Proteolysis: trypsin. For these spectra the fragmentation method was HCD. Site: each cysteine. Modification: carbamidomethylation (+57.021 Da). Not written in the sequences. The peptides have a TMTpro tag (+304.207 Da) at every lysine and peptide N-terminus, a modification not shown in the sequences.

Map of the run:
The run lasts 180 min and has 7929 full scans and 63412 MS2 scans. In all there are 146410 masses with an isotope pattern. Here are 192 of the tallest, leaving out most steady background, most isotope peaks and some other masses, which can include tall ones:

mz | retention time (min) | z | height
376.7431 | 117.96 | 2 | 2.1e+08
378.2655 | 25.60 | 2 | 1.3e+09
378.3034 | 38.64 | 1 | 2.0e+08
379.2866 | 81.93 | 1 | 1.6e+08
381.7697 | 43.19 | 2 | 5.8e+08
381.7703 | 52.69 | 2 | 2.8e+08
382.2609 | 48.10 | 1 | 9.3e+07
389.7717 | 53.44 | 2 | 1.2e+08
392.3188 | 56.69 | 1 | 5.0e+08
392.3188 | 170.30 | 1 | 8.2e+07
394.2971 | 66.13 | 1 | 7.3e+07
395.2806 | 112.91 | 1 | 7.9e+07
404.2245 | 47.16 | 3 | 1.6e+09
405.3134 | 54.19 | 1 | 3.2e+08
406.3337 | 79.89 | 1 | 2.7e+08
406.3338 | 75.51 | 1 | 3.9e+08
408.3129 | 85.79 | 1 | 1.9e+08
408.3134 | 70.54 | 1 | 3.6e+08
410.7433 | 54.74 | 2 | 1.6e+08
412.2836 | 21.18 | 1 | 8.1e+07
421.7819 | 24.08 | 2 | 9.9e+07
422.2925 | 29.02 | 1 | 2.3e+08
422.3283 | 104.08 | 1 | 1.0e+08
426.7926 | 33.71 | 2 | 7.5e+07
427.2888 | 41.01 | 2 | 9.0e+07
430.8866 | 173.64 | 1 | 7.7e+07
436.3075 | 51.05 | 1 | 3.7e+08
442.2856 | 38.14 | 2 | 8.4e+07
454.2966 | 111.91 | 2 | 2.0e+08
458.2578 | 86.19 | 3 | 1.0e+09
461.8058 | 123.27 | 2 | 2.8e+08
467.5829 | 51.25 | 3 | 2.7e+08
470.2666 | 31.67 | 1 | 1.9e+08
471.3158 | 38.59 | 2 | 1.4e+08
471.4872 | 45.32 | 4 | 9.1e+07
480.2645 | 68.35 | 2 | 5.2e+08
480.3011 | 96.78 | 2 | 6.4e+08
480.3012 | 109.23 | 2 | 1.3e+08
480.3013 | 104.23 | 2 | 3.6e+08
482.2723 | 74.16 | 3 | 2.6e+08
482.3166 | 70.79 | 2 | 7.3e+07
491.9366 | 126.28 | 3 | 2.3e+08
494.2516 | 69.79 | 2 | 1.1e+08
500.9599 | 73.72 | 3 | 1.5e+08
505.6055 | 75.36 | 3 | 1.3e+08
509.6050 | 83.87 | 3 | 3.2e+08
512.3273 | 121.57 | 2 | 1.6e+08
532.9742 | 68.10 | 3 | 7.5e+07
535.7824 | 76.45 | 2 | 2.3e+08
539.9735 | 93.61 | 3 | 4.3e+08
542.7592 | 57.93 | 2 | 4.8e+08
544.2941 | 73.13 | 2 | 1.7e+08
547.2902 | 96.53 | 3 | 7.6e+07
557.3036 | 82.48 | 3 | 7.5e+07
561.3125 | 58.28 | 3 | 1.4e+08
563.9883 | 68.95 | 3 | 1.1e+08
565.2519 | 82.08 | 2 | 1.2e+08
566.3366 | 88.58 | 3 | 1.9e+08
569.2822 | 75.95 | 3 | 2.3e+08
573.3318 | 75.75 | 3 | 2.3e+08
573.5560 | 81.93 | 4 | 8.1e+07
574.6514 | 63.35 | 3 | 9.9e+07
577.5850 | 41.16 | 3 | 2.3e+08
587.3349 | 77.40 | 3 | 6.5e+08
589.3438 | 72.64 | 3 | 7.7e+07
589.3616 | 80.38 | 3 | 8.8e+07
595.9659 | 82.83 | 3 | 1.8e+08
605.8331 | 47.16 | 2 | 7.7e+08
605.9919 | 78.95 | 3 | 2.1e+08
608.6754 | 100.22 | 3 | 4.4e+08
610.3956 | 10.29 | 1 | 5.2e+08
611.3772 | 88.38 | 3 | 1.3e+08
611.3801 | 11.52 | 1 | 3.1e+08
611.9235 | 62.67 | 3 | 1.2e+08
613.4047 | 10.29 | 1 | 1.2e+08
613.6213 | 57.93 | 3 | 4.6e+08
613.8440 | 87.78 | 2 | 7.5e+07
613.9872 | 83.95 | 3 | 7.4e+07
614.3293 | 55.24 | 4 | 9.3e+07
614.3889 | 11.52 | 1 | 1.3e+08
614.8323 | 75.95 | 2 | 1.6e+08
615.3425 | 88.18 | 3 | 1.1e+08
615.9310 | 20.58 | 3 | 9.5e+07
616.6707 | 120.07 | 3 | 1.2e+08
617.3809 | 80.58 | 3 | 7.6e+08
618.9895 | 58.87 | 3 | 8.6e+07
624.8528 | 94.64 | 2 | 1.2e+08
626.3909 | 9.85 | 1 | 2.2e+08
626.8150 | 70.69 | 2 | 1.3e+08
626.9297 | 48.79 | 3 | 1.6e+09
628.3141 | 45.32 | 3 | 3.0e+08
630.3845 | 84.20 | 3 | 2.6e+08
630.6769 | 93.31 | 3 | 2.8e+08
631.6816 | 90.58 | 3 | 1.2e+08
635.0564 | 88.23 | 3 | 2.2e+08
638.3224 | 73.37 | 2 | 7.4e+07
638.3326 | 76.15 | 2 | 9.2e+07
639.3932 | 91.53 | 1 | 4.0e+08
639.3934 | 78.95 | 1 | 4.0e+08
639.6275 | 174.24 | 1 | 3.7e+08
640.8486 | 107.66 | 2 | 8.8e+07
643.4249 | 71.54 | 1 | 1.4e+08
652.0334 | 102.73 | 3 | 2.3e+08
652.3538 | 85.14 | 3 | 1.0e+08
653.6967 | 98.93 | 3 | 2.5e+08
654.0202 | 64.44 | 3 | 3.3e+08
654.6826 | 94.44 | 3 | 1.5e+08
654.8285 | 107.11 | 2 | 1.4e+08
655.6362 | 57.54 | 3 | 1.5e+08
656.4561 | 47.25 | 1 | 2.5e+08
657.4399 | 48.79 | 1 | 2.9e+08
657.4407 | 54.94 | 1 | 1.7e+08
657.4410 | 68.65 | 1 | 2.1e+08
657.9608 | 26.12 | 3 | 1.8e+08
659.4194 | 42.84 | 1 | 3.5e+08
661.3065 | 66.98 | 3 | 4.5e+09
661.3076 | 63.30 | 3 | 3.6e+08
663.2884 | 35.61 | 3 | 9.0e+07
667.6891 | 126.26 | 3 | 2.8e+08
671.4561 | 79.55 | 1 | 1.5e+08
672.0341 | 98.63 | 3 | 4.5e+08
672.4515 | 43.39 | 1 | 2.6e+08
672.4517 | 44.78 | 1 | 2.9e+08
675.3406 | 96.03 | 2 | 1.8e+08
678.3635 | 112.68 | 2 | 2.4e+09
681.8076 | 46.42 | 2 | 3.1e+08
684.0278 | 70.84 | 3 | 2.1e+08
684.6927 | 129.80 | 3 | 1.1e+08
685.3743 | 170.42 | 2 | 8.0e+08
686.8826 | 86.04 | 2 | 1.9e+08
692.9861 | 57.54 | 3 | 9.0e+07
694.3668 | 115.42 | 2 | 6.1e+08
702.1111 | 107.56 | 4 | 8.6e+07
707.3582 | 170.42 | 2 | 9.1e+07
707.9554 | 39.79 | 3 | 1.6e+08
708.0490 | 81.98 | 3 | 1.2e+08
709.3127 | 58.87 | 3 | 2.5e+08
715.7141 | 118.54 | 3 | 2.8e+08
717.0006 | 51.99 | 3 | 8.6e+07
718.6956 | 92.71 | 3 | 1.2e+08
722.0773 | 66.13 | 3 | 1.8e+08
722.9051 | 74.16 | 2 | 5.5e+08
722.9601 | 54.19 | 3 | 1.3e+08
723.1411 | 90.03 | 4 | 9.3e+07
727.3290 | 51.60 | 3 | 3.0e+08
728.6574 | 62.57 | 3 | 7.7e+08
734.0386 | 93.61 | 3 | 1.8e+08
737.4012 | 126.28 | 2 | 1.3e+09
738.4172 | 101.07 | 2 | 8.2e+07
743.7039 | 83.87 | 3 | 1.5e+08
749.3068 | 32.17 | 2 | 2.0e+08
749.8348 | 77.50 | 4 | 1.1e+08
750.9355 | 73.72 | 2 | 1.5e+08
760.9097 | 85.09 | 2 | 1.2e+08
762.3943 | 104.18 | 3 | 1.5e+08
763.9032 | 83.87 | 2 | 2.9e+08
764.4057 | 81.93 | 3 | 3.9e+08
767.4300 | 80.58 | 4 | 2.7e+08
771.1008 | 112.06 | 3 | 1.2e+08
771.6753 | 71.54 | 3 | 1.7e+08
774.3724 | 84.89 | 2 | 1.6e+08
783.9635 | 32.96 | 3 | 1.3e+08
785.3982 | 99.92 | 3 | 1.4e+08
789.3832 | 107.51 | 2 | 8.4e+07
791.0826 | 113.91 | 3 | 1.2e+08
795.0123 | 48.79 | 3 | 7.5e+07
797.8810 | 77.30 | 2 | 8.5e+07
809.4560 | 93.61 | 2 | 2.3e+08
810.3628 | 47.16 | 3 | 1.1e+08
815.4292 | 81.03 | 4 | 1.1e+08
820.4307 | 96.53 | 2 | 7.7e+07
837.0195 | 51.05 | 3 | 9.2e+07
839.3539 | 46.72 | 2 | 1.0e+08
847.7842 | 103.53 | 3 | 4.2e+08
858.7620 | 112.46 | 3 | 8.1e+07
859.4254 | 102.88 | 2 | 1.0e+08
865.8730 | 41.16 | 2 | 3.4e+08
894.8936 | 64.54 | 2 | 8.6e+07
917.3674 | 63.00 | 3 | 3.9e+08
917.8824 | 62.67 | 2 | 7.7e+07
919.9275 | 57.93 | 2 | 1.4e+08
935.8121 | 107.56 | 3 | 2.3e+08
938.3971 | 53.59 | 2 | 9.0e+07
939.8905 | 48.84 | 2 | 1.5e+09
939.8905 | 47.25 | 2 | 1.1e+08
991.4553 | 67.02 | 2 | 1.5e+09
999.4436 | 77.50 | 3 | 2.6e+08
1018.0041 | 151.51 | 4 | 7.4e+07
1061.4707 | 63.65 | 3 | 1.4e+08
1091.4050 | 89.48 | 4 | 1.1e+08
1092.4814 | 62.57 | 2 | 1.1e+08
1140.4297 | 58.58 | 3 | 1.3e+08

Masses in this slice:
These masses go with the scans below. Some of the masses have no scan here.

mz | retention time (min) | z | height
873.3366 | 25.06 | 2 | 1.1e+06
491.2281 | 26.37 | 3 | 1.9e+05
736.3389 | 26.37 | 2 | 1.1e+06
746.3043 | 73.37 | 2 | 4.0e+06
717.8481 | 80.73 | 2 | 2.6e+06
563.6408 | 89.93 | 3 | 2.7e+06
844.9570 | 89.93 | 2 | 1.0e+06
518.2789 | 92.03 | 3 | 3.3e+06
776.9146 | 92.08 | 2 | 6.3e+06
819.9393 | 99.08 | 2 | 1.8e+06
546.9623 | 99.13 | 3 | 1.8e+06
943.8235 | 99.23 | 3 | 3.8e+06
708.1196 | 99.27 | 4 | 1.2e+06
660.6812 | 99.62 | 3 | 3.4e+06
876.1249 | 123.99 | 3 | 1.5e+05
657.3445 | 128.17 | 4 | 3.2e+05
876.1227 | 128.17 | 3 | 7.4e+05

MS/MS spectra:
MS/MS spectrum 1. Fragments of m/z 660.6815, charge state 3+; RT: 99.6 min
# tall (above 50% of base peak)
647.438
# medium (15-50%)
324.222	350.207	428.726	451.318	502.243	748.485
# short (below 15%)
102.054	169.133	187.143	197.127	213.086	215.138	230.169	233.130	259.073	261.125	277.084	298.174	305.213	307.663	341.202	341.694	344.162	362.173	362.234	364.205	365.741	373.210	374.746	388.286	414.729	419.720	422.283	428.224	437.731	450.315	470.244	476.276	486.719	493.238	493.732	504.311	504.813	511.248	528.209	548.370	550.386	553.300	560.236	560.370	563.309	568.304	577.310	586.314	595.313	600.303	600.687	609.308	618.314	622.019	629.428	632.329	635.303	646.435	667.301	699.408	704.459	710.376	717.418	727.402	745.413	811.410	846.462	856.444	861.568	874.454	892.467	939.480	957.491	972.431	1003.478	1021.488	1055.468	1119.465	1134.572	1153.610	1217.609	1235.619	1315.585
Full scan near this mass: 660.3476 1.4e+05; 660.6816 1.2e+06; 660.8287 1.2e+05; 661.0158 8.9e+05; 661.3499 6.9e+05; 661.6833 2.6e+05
Ions assigned: none made
Best match: no confident match

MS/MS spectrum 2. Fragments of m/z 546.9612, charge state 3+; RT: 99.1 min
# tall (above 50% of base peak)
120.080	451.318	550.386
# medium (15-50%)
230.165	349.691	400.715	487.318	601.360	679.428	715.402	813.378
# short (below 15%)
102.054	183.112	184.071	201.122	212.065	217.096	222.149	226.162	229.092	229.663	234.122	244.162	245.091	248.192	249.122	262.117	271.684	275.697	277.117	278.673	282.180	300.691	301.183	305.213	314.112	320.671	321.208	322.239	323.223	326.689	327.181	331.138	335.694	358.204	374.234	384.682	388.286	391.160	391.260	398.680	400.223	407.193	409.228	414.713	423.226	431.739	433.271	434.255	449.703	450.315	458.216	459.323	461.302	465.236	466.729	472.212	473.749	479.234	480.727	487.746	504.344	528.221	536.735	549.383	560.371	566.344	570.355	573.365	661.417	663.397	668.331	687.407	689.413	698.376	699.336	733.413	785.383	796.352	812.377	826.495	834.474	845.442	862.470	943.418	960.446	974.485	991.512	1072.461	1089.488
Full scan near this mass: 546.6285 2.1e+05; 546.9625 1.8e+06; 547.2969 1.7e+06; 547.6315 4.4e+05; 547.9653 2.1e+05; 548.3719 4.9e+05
Ions assigned: 102.054 imm. E, 120.080 imm. F, 226.162 y1²⁺, 229.092 int NN, 234.122 int NF-CO, 249.122 int FE-CO, 262.117 int NF, 275.697 y2²⁺, 277.117 int FE, 305.213 cleaved tag, 391.160 int NFE, 451.318 y1, 472.212 b1, 487.318 b2-H3PO4, 550.386 y2, 601.360 b3-H3PO4, 661.417 y3-H2O, 679.428 y3, 699.336 b3, 715.402 b4-H3PO4, 785.383 a4, 796.352 b4-NH3, 813.378 b4, 826.495 y4, 862.470 b5-H3PO4, 943.418 b5-NH3, 960.446 b5, 991.512 b6-H3PO4, 1072.461 b6-NH3, 1089.488 b6
Best match: S[+79.9663]INNFEVK, 0.99

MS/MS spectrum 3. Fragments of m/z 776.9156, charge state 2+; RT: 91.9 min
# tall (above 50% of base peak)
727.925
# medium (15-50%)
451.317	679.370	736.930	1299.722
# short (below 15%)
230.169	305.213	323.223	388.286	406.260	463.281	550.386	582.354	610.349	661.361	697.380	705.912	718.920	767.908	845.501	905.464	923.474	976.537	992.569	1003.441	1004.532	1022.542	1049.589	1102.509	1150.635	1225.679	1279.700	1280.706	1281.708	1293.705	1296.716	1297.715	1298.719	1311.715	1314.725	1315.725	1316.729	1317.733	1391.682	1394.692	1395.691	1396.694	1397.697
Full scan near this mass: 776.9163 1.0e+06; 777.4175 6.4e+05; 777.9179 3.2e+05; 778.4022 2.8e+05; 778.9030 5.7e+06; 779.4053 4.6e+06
Ions assigned: 305.213 cleaved tag, 406.260 b1, 451.317 y1, 463.281 b2, 550.386 y2, 582.354 a3, 610.349 b3, 679.370 b4-H3PO4, 727.925 precursor-H3PO4²⁺, 767.908 precursor-H2O²⁺, 845.501 y5-H3PO4, 905.464 b6-H3PO4, 992.569 y6-H3PO4, 1003.441 b6, 1004.532 b7-H3PO4, 1049.589 y7-H3PO4, 1102.509 b7
Best match: TGFS[+79.9663]PEVK, 0.99

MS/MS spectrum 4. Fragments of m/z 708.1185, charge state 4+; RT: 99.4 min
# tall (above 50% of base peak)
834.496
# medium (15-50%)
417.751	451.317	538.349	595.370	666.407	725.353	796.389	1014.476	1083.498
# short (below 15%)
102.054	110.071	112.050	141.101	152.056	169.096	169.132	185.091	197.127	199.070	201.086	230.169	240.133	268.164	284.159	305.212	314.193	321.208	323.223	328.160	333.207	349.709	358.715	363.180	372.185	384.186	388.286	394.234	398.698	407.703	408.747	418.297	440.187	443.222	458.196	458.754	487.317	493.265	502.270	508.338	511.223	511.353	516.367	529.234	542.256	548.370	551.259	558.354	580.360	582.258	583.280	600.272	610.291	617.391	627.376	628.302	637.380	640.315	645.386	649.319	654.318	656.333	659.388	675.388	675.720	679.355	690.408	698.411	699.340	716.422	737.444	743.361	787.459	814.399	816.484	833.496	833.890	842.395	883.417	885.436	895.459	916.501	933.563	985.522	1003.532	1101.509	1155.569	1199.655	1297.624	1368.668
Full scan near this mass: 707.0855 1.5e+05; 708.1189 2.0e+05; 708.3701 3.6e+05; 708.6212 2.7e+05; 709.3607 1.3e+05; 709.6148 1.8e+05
Ions assigned: 102.054 imm. E, 141.101 int PA-CO, 169.096 int PA, 169.132 int PV-CO, 185.091 int SP, 197.127 int PV, 201.086 int AE, 240.133 int PAA, 268.164 int PVA, 284.159 int SPV, 305.212 cleaved tag, 384.186 int PAAGS, 408.747 y6-H2O²⁺, 417.751 y6²⁺, 418.297 b1, 451.317 y1, 487.317 b2-H3PO4, 538.349 y2, 558.354 b3-H3PO4, 595.370 y3, 645.386 b4-H3PO4, 656.333 b3, 666.407 y4, 716.422 b5-H3PO4, 725.353 b4-H2O, 737.444 y5, 743.361 b4, 787.459 b6-H3PO4, 796.389 b5-H2O, 814.399 b5, 816.484 y6-H2O, 834.496 y6, 885.436 b6, 916.501 b7-H3PO4, 933.563 y7, 1003.532 b8-H3PO4, 1014.476 b7, 1083.498 b8-H2O, 1101.509 b8, 1199.655 b10-H3PO4, 1297.624 b10, 1368.668 b11
Best match: LS[+79.9663]ASAAESPVAGGSGGAAAVPAAGSK, 0.98

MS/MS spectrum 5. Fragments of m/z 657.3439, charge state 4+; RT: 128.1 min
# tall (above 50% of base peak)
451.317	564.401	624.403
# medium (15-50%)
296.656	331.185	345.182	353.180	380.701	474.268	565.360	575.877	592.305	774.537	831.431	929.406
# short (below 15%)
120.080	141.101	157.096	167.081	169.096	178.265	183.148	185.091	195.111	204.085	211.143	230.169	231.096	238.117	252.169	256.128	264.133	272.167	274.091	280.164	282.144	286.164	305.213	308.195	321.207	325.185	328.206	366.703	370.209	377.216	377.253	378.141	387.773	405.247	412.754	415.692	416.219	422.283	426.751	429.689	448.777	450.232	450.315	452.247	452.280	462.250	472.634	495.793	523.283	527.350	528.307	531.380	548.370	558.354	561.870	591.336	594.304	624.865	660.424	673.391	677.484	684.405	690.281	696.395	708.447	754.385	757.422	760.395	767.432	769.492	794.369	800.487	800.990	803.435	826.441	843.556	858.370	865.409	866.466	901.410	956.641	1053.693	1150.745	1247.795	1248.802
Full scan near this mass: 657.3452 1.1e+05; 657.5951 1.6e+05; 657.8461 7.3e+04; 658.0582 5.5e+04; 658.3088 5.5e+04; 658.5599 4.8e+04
Ions assigned: 141.101 int PA-CO, 157.096 int PS-CO, 167.081 int PS-H2O, 169.096 int PA, 183.148 int PI-CO, 185.091 int PS, 195.111 int PP, 211.143 int PI, 238.117 int APS-H2O, 256.128 int APS, 264.133 int PSP-H2O, 282.144 int PSP, 305.213 cleaved tag, 308.195 int PPI, 353.180 int APSP, 378.141 int PIS[+79.9663], 387.773 y4²⁺, 405.247 int PPPI, 422.283 y5-H3PO4²⁺, 450.232 int PSPAP, 451.317 y1, 452.247 b1, 523.283 b2, 527.350 y7-H3PO4²⁺, 564.401 y2, 575.877 y8-H3PO4²⁺, 592.305 b3-H3PO4, 624.403 y9-H3PO4²⁺, 624.865 y8²⁺, 673.391 y9²⁺, 677.484 y3, 690.281 b3, 708.447 y11-H3PO4²⁺, 760.395 b5-H3PO4, 774.537 y4, 794.369 b5-CH4SO, 800.487 y13-H3PO4²⁺, 800.990 y13-H3PO4²⁺ iso1, 831.431 b6-H3PO4, 843.556 y5-H3PO4, 858.370 b5, 865.409 b6-CH4SO, 901.410 a6, 929.406 b6, 956.641 y6-H3PO4, 1053.693 y7-H3PO4, 1150.745 y8-H3PO4, 1247.795 y9-H3PO4, 1248.802 y9-H3PO4 iso1
Best match: M[+15.9949]AS[+79.9663]PAAPSPAPPPIS[+79.9663]PIIK, 0.99

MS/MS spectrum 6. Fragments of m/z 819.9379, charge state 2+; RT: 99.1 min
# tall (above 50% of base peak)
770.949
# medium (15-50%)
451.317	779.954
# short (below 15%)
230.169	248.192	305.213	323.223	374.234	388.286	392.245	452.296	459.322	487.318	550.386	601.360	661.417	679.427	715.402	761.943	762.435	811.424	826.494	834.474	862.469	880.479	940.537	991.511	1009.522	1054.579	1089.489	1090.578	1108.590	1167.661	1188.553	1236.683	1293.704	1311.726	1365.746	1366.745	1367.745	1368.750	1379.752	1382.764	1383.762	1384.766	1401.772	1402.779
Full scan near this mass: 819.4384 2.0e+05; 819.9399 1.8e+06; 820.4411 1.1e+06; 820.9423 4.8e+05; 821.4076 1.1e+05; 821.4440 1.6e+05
The same neutral mass as scan 2, in a different charge state and at about the same time. Recurring here: scan 2's b6, y1, y2, y3 and y4.
Ions assigned: 305.213 cleaved tag, 451.317 y1, 487.318 b2-H3PO4, 550.386 y2, 601.360 b3-H3PO4, 661.417 y3-H2O, 679.427 y3, 715.402 b4-H3PO4, 770.949 precursor-H3PO4²⁺, 811.424 precursor-NH3²⁺, 826.494 y4, 862.469 b5-H3PO4, 940.537 y5, 991.511 b6-H3PO4, 1054.579 y6, 1089.489 b6, 1090.578 b7-H3PO4, 1167.661 y7, 1188.553 b7
Best match: S[+79.9663]INNFEVK, 0.98

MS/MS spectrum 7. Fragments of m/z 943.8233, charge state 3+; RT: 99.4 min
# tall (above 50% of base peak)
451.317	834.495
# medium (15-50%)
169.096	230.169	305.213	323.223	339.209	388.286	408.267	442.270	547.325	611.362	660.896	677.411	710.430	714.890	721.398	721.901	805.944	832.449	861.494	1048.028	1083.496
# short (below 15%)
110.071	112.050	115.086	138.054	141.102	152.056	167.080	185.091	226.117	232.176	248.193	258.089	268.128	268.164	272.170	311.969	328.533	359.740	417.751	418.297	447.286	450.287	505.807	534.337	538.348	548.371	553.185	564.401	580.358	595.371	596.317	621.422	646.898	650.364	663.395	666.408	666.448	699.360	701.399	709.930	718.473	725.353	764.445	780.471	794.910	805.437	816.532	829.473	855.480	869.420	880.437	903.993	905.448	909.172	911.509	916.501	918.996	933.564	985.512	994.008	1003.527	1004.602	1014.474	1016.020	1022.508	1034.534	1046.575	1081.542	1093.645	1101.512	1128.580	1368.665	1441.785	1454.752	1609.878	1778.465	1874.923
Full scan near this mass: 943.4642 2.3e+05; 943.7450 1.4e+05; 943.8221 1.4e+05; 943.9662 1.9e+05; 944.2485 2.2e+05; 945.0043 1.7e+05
Ions assigned: 268.164 int PVA, 305.213 cleaved tag, 417.751 y6²⁺, 418.297 b1, 451.317 y1, 538.348 y2, 595.371 y3, 666.408 y4, 725.353 b4-H2O, 834.495 y6, 916.501 b7-H3PO4, 933.564 y7, 1003.527 b8-H3PO4, 1004.602 y8, 1014.474 b7, 1083.496 b8-H2O, 1101.512 b8, 1368.665 b11
Best match: LS[+79.9663]ASAAESPVAGGSGGAAAVPAAGSK, 0.40; or LSAS[+79.9663]AAESPVAGGSGGAAAVPAAGSK, 0.20; or other, 0.40
The site of the modification is ambiguous.

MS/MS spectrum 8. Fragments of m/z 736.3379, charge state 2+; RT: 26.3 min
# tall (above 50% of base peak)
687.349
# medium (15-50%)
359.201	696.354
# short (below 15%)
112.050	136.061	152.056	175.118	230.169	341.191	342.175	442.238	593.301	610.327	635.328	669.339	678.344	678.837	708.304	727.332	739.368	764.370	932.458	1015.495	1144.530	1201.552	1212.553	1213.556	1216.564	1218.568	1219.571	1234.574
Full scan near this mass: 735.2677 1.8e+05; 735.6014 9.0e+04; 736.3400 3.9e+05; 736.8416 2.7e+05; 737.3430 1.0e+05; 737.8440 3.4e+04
Ions assigned: 175.118 y1, 341.191 y3-H2O, 342.175 y3-NH3, 359.201 y3, 442.238 y4-H3PO4, 610.327 y6-H3PO4, 635.328 b4, 687.349 precursor-H3PO4²⁺, 708.304 y6, 727.332 precursor-H2O²⁺, 739.368 y7-H3PO4, 764.370 b5, 932.458 b7, 1015.495 b8-H3PO4
Best match: GSGEEPAT[+79.9663]PSR, 0.99

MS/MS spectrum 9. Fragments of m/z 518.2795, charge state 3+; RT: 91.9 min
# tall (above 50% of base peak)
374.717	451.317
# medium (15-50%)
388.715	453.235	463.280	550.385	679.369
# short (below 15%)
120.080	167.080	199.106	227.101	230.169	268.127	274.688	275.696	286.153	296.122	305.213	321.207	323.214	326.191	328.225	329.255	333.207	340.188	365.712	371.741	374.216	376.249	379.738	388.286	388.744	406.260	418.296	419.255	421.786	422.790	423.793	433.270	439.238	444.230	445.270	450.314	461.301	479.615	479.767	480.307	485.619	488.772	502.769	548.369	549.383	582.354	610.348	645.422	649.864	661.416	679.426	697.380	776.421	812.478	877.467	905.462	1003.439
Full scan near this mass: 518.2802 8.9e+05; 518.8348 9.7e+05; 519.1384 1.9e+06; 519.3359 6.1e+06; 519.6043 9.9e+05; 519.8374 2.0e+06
The same neutral mass as scan 3, in a different charge state and at about the same time. Recurring here: that scan's b1, b2, b3, b6, y1 and y2.
Ions assigned: 120.080 imm. F, 199.106 int PE-CO, 227.101 int PE, 275.696 y2²⁺, 305.213 cleaved tag, 379.738 y4-H2O²⁺, 388.744 y4²⁺, 406.260 b1, 445.270 b2-H2O, 451.317 y1, 463.280 b2, 485.619 precursor-H3PO4³⁺, 550.385 y2, 582.354 a3, 610.348 b3, 661.416 y3-H2O, 679.369 b4-H3PO4, 679.426 y3, 776.421 b5-H3PO4, 905.462 b6-H3PO4, 1003.439 b6
Best match: TGFS[+79.9663]PEVK, 0.99

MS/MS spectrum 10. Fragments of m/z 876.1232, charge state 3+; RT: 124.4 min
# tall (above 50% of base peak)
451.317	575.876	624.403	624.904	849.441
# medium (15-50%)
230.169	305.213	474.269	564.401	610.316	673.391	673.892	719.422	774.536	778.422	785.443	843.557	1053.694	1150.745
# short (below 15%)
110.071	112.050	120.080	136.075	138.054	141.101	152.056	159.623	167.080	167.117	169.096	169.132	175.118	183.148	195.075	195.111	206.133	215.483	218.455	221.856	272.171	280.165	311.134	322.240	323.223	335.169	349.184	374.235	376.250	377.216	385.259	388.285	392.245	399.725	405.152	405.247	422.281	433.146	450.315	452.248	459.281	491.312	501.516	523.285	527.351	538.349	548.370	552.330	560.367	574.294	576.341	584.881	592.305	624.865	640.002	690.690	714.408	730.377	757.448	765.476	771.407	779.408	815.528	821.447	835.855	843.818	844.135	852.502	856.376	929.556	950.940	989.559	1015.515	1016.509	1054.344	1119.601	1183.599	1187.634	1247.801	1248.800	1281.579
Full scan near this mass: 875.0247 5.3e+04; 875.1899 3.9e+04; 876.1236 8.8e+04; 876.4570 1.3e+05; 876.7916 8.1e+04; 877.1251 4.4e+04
Same neutral mass as scan 5, at another charge, but 4 min earlier. A modification may sit on another residue here, which would move the fragments between the two sites. Recurring here: that scan's b1, b2, y1, y2, y4, y8²⁺ and y9²⁺.
Ions assigned: 141.101 int PA-CO, 167.117 int PP-CO, 169.096 int PA, 195.111 int PP, 305.213 cleaved tag, 405.247 int PPPI, 422.281 y5-H3PO4²⁺, 433.146 int APS[+79.9663]P, 451.317 y1, 452.248 b1, 523.285 b2, 527.351 y7-H3PO4²⁺, 564.401 y2, 575.876 y8-H3PO4²⁺, 576.341 y7²⁺, 592.305 b3-H2O, 610.316 b3, 624.403 y9-H3PO4²⁺, 624.865 y8²⁺, 624.904 y9-H3PO4²⁺ iso1, 673.391 y9²⁺, 673.892 y9²⁺ iso1, 714.408 b5-CH4SO, 774.536 y4, 785.443 b6-CH4SO, 821.447 a6, 843.557 y5-H3PO4, 849.441 b6, 1015.515 b8-H3PO4, 1053.694 y7-H3PO4, 1150.745 y8-H3PO4, 1183.599 b10-H3PO4, 1247.801 y9-H3PO4, 1248.800 y9-H3PO4 iso1, 1281.579 b10
Best match: M[+15.9949]ASPAAPS[+79.9663]PAPPPIS[+79.9663]PIIK, 0.98

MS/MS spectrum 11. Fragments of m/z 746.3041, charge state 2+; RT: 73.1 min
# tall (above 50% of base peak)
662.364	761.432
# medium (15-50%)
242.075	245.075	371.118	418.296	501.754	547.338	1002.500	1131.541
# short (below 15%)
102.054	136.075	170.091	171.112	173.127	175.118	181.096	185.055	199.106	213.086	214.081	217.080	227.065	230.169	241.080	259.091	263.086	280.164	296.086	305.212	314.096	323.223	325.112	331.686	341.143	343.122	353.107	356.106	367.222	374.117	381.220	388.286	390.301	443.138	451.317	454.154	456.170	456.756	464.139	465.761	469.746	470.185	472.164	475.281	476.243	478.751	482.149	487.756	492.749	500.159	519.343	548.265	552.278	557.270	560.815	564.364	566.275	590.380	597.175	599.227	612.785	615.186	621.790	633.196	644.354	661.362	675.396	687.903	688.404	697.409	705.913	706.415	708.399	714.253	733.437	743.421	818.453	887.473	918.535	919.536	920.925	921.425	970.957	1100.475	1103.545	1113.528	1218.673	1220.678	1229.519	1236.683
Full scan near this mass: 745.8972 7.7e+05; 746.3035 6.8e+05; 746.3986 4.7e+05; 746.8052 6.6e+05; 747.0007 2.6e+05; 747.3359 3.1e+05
Ions assigned: 102.054 imm. E, 241.080 int EE-H2O, 245.075 y2-H2O, 259.091 int EE, 263.086 y2, 305.212 cleaved tag, 374.117 y3-H2O, 390.301 a1, 418.296 b1, 519.343 a2, 547.338 b2, 633.196 y6-H3PO4, 644.354 b3-H2O, 662.364 b3, 733.437 a4, 743.421 b4-H2O, 761.432 b4, 818.453 b5, 887.473 b6-H3PO4, 1002.500 b7-H3PO4, 1100.475 b7, 1131.541 b8-H3PO4, 1229.519 b8
Best match: IEDVGS[+79.9663]DEED, 0.99

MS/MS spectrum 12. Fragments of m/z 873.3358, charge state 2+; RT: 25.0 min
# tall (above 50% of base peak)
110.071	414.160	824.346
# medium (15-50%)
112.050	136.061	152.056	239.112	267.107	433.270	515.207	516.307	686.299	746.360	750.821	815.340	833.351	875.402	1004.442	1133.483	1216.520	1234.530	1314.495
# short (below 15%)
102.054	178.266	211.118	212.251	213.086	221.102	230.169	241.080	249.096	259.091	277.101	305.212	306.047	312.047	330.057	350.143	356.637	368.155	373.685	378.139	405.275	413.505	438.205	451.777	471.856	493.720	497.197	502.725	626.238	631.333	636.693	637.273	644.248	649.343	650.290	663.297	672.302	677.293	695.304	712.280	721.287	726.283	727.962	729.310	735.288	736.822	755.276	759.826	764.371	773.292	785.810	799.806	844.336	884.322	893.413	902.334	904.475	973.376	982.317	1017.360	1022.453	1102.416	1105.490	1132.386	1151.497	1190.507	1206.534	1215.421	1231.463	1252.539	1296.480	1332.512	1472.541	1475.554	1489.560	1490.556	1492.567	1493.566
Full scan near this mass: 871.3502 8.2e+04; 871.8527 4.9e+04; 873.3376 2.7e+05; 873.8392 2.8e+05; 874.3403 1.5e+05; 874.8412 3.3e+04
Ions assigned: 102.054 imm. E, 110.071 imm. H, 211.118 int TH-CO, 221.102 int TH-H2O, 239.112 int TH, 249.096 int HE-H2O, 259.091 y2-H2O, 267.107 int HE, 277.101 y2, 305.212 cleaved tag, 350.143 int ETH-H2O, 368.155 int ETH, 378.139 y6-H2O²⁺, 405.275 a1, 414.160 y3, 433.270 b1, 497.197 y4-H2O, 515.207 y4, 516.307 b2-H3PO4, 626.238 y5-H2O, 631.333 b3-H3PO4, 644.248 y5, 686.299 b9-H3PO4²⁺, 712.280 b3-NH3, 726.283 b9-H2O²⁺, 729.310 b3, 735.288 b9²⁺, 746.360 b4-H3PO4, 750.821 b10-H3PO4²⁺, 755.276 y6-H2O, 773.292 y6, 799.806 b10²⁺, 824.346 precursor-H3PO4²⁺, 844.336 b4, 875.402 b5-H3PO4, 884.322 y7-H2O, 902.334 y7, 973.376 b5, 1004.442 b6-H3PO4, 1017.360 y8, 1102.416 b6, 1132.386 y9, 1133.483 b7-H3PO4, 1215.421 y10-H3PO4, 1231.463 b7, 1234.530 b8-H3PO4, 1314.495 b8-H2O, 1332.512 b8
Best match: QT[+79.9663]DDEEETHEE, 0.99

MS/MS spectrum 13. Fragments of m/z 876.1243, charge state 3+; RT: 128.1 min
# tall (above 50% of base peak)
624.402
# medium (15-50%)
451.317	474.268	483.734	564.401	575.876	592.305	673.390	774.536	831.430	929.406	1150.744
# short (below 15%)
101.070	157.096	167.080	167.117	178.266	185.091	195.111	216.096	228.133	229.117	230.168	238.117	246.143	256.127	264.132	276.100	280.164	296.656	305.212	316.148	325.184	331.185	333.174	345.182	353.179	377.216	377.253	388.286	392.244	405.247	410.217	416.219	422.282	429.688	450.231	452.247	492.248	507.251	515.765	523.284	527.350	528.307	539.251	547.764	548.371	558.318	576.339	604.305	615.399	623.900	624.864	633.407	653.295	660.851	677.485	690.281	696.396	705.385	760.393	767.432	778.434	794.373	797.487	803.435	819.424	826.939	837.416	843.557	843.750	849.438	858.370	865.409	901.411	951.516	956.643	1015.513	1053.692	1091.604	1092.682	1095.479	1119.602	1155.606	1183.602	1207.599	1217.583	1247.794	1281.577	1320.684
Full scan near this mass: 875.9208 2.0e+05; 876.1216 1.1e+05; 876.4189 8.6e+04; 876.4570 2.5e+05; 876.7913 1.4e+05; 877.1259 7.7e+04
The same precursor as scan 10, but 4 min later. A modification may sit on another residue here, which would move the fragments between the two sites. Recurring here: that scan's b2, b10, y1, y2, y4, y7²⁺, y8²⁺ and y9²⁺.
Ions assigned: 157.096 int PS-CO, 167.080 int PS-H2O, 167.117 int PP-CO, 185.091 int PS, 195.111 int PP, 238.117 int APS-H2O, 256.127 int APS, 305.212 cleaved tag, 353.179 int APSP, 405.247 int PPPI, 422.282 y5-H3PO4²⁺, 450.231 int PSPAP, 451.317 y1, 452.247 b1, 523.284 b2, 527.350 y7-H3PO4²⁺, 564.401 y2, 575.876 y8-H3PO4²⁺, 576.339 y7²⁺, 592.305 b3-H3PO4, 624.402 y9-H3PO4²⁺, 624.864 y8²⁺, 673.390 y9²⁺, 677.485 y3, 690.281 b3, 760.393 b5-H3PO4, 774.536 y4, 794.373 b5-CH4SO, 831.430 b6-H3PO4, 843.557 y5-H3PO4, 858.370 b5, 865.409 b6-CH4SO, 901.411 a6, 929.406 b6, 956.643 y6-H3PO4, 1015.513 b8-H3PO4, 1053.692 y7-H3PO4, 1095.479 b8-H2O, 1150.744 y8-H3PO4, 1183.602 b10-H3PO4, 1217.583 b10-CH4SO, 1247.794 y9-H3PO4, 1281.577 b10
Best match: M[+15.9949]AS[+79.9663]PAAPSPAPPPIS[+79.9663]PIIK, 0.99

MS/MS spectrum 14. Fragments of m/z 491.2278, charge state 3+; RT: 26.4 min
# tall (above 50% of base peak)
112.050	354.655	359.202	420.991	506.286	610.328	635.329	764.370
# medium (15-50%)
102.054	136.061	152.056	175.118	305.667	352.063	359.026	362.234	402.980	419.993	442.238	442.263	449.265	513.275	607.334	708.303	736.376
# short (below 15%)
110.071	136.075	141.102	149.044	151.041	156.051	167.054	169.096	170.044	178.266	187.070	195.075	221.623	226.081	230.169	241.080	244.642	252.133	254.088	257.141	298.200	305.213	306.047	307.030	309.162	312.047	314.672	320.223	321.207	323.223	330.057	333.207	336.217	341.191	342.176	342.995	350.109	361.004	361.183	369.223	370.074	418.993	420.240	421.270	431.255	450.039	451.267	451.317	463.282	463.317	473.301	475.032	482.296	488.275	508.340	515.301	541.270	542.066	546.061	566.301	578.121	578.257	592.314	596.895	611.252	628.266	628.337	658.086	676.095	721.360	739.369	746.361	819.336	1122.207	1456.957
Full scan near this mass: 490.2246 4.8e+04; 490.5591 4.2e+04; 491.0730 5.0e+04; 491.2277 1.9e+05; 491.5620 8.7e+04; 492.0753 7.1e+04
The same neutral mass as scan 8, at another charge and at about the same time. The peaks in common include that scan's b4, b5, y1, y3 and y6.
Ions assigned: 102.054 imm. E, 141.102 int PA-CO, 169.096 int PA, 175.118 y1, 187.070 int GE, 221.623 y4-H3PO4²⁺, 257.141 y5-H3PO4²⁺, 305.213 cleaved tag, 305.667 y6-H3PO4²⁺, 341.191 y3-H2O, 342.176 y3-NH3, 350.109 int PAT[+79.9663], 354.655 y6²⁺, 359.202 y3, 362.234 b1, 421.270 a2, 431.255 b2-H2O, 442.238 y4-H3PO4, 449.265 b2, 488.275 b3-H2O, 506.286 b3, 513.275 y5-H3PO4, 607.334 a4, 610.328 y6-H3PO4, 611.252 y5, 635.329 b4, 708.303 y6, 736.376 a5, 739.369 y7-H3PO4, 746.361 b5-H2O, 764.370 b5, 819.336 y7-H2O
Best match: GSGEEPAT[+79.9663]PSR, 0.99

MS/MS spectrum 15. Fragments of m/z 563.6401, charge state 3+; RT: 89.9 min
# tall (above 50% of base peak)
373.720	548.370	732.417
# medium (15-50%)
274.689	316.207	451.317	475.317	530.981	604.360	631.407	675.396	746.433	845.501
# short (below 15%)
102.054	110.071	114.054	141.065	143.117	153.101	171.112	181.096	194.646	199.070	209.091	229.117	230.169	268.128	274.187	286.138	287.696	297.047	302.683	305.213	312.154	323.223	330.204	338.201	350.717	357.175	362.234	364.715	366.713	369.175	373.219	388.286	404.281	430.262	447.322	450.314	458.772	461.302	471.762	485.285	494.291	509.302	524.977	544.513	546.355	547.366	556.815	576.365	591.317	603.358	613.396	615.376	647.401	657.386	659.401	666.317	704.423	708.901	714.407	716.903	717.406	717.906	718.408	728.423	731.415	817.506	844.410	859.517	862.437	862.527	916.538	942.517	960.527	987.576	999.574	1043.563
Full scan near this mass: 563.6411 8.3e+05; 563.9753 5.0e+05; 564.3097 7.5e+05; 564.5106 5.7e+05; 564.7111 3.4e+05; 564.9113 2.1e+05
Ions assigned: 102.054 imm. E, 143.117 int GL-CO, 171.112 int GL, 229.117 int LD, 274.689 y2²⁺, 286.138 int GLD, 297.047 int DT[+79.9663], 305.213 cleaved tag, 316.207 y3-H3PO4²⁺, 357.175 int AGLD, 362.234 b1, 373.720 y4-H3PO4²⁺, 430.262 y5-H3PO4²⁺, 447.322 a2, 451.317 y1, 458.772 y6-H3PO4²⁺, 475.317 b2, 494.291 y7-H3PO4²⁺, 530.981 precursor-H3PO4³⁺, 548.370 y2, 576.365 a3, 604.360 b3, 631.407 y3-H3PO4, 647.401 a4, 657.386 b4-H2O, 675.396 b4, 704.423 a5, 714.407 b5-H2O, 732.417 b5, 746.433 y4-H3PO4, 817.506 a6, 844.410 y4, 845.501 b6, 859.517 y5-H3PO4, 916.538 y6-H3PO4, 942.517 b7-H2O, 960.527 b7, 987.576 y7-H3PO4, 1043.563 b8-H3PO4
Best match: GLEAGLDT[+79.9663]PK, 0.99

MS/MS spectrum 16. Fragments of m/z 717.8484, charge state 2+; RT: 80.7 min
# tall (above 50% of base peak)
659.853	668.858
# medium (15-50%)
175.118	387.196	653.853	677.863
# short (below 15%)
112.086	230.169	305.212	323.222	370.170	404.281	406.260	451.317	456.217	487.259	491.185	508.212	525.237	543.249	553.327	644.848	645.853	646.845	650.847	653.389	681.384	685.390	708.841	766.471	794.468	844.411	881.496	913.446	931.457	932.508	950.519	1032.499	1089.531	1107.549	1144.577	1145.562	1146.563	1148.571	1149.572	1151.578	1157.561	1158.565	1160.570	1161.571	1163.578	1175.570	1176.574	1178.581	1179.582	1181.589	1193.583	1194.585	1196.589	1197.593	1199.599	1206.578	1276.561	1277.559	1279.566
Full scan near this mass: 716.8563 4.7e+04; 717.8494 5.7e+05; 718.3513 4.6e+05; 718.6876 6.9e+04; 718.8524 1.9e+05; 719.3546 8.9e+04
Ions assigned: 112.086 imm. R-NH3, 175.118 y1, 305.212 cleaved tag, 370.170 y3-NH3, 387.196 y3, 406.260 b1, 456.217 y4-H3PO4, 543.249 y5-H3PO4, 553.327 b2, 653.389 a3, 668.858 precursor-H3PO4²⁺, 681.384 b3, 708.841 precursor-H2O²⁺, 766.471 a4, 794.468 b4, 881.496 b5, 931.457 y8-H3PO4, 950.519 b6-H3PO4
Best match: TFQLSS[+79.9663]PDR, 0.99

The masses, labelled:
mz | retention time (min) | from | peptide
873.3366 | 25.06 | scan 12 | QT[+79.9663]DDEEETHEE
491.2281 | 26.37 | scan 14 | GSGEEPAT[+79.9663]PSR
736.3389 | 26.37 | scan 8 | GSGEEPAT[+79.9663]PSR
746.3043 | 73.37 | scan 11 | IEDVGS[+79.9663]DEED
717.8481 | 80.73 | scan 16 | TFQLSS[+79.9663]PDR
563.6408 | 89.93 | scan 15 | GLEAGLDT[+79.9663]PK
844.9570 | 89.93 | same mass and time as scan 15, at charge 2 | GLEAGLDT[+79.9663]PK
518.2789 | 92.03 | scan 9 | TGFS[+79.9663]PEVK
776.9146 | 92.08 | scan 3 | TGFS[+79.9663]PEVK
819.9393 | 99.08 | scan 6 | S[+79.9663]INNFEVK
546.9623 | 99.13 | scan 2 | S[+79.9663]INNFEVK
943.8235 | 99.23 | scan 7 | LS[+79.9663]ASAAESPVAGGSGGAAAVPAAGSK (only a guess)
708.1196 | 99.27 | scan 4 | LS[+79.9663]ASAAESPVAGGSGGAAAVPAAGSK
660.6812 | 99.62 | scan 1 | unknown
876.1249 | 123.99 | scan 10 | M[+15.9949]ASPAAPS[+79.9663]PAPPPIS[+79.9663]PIIK
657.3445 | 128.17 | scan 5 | M[+15.9949]AS[+79.9663]PAAPSPAPPPIS[+79.9663]PIIK
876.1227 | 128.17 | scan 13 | M[+15.9949]AS[+79.9663]PAAPSPAPPPIS[+79.9663]PIIK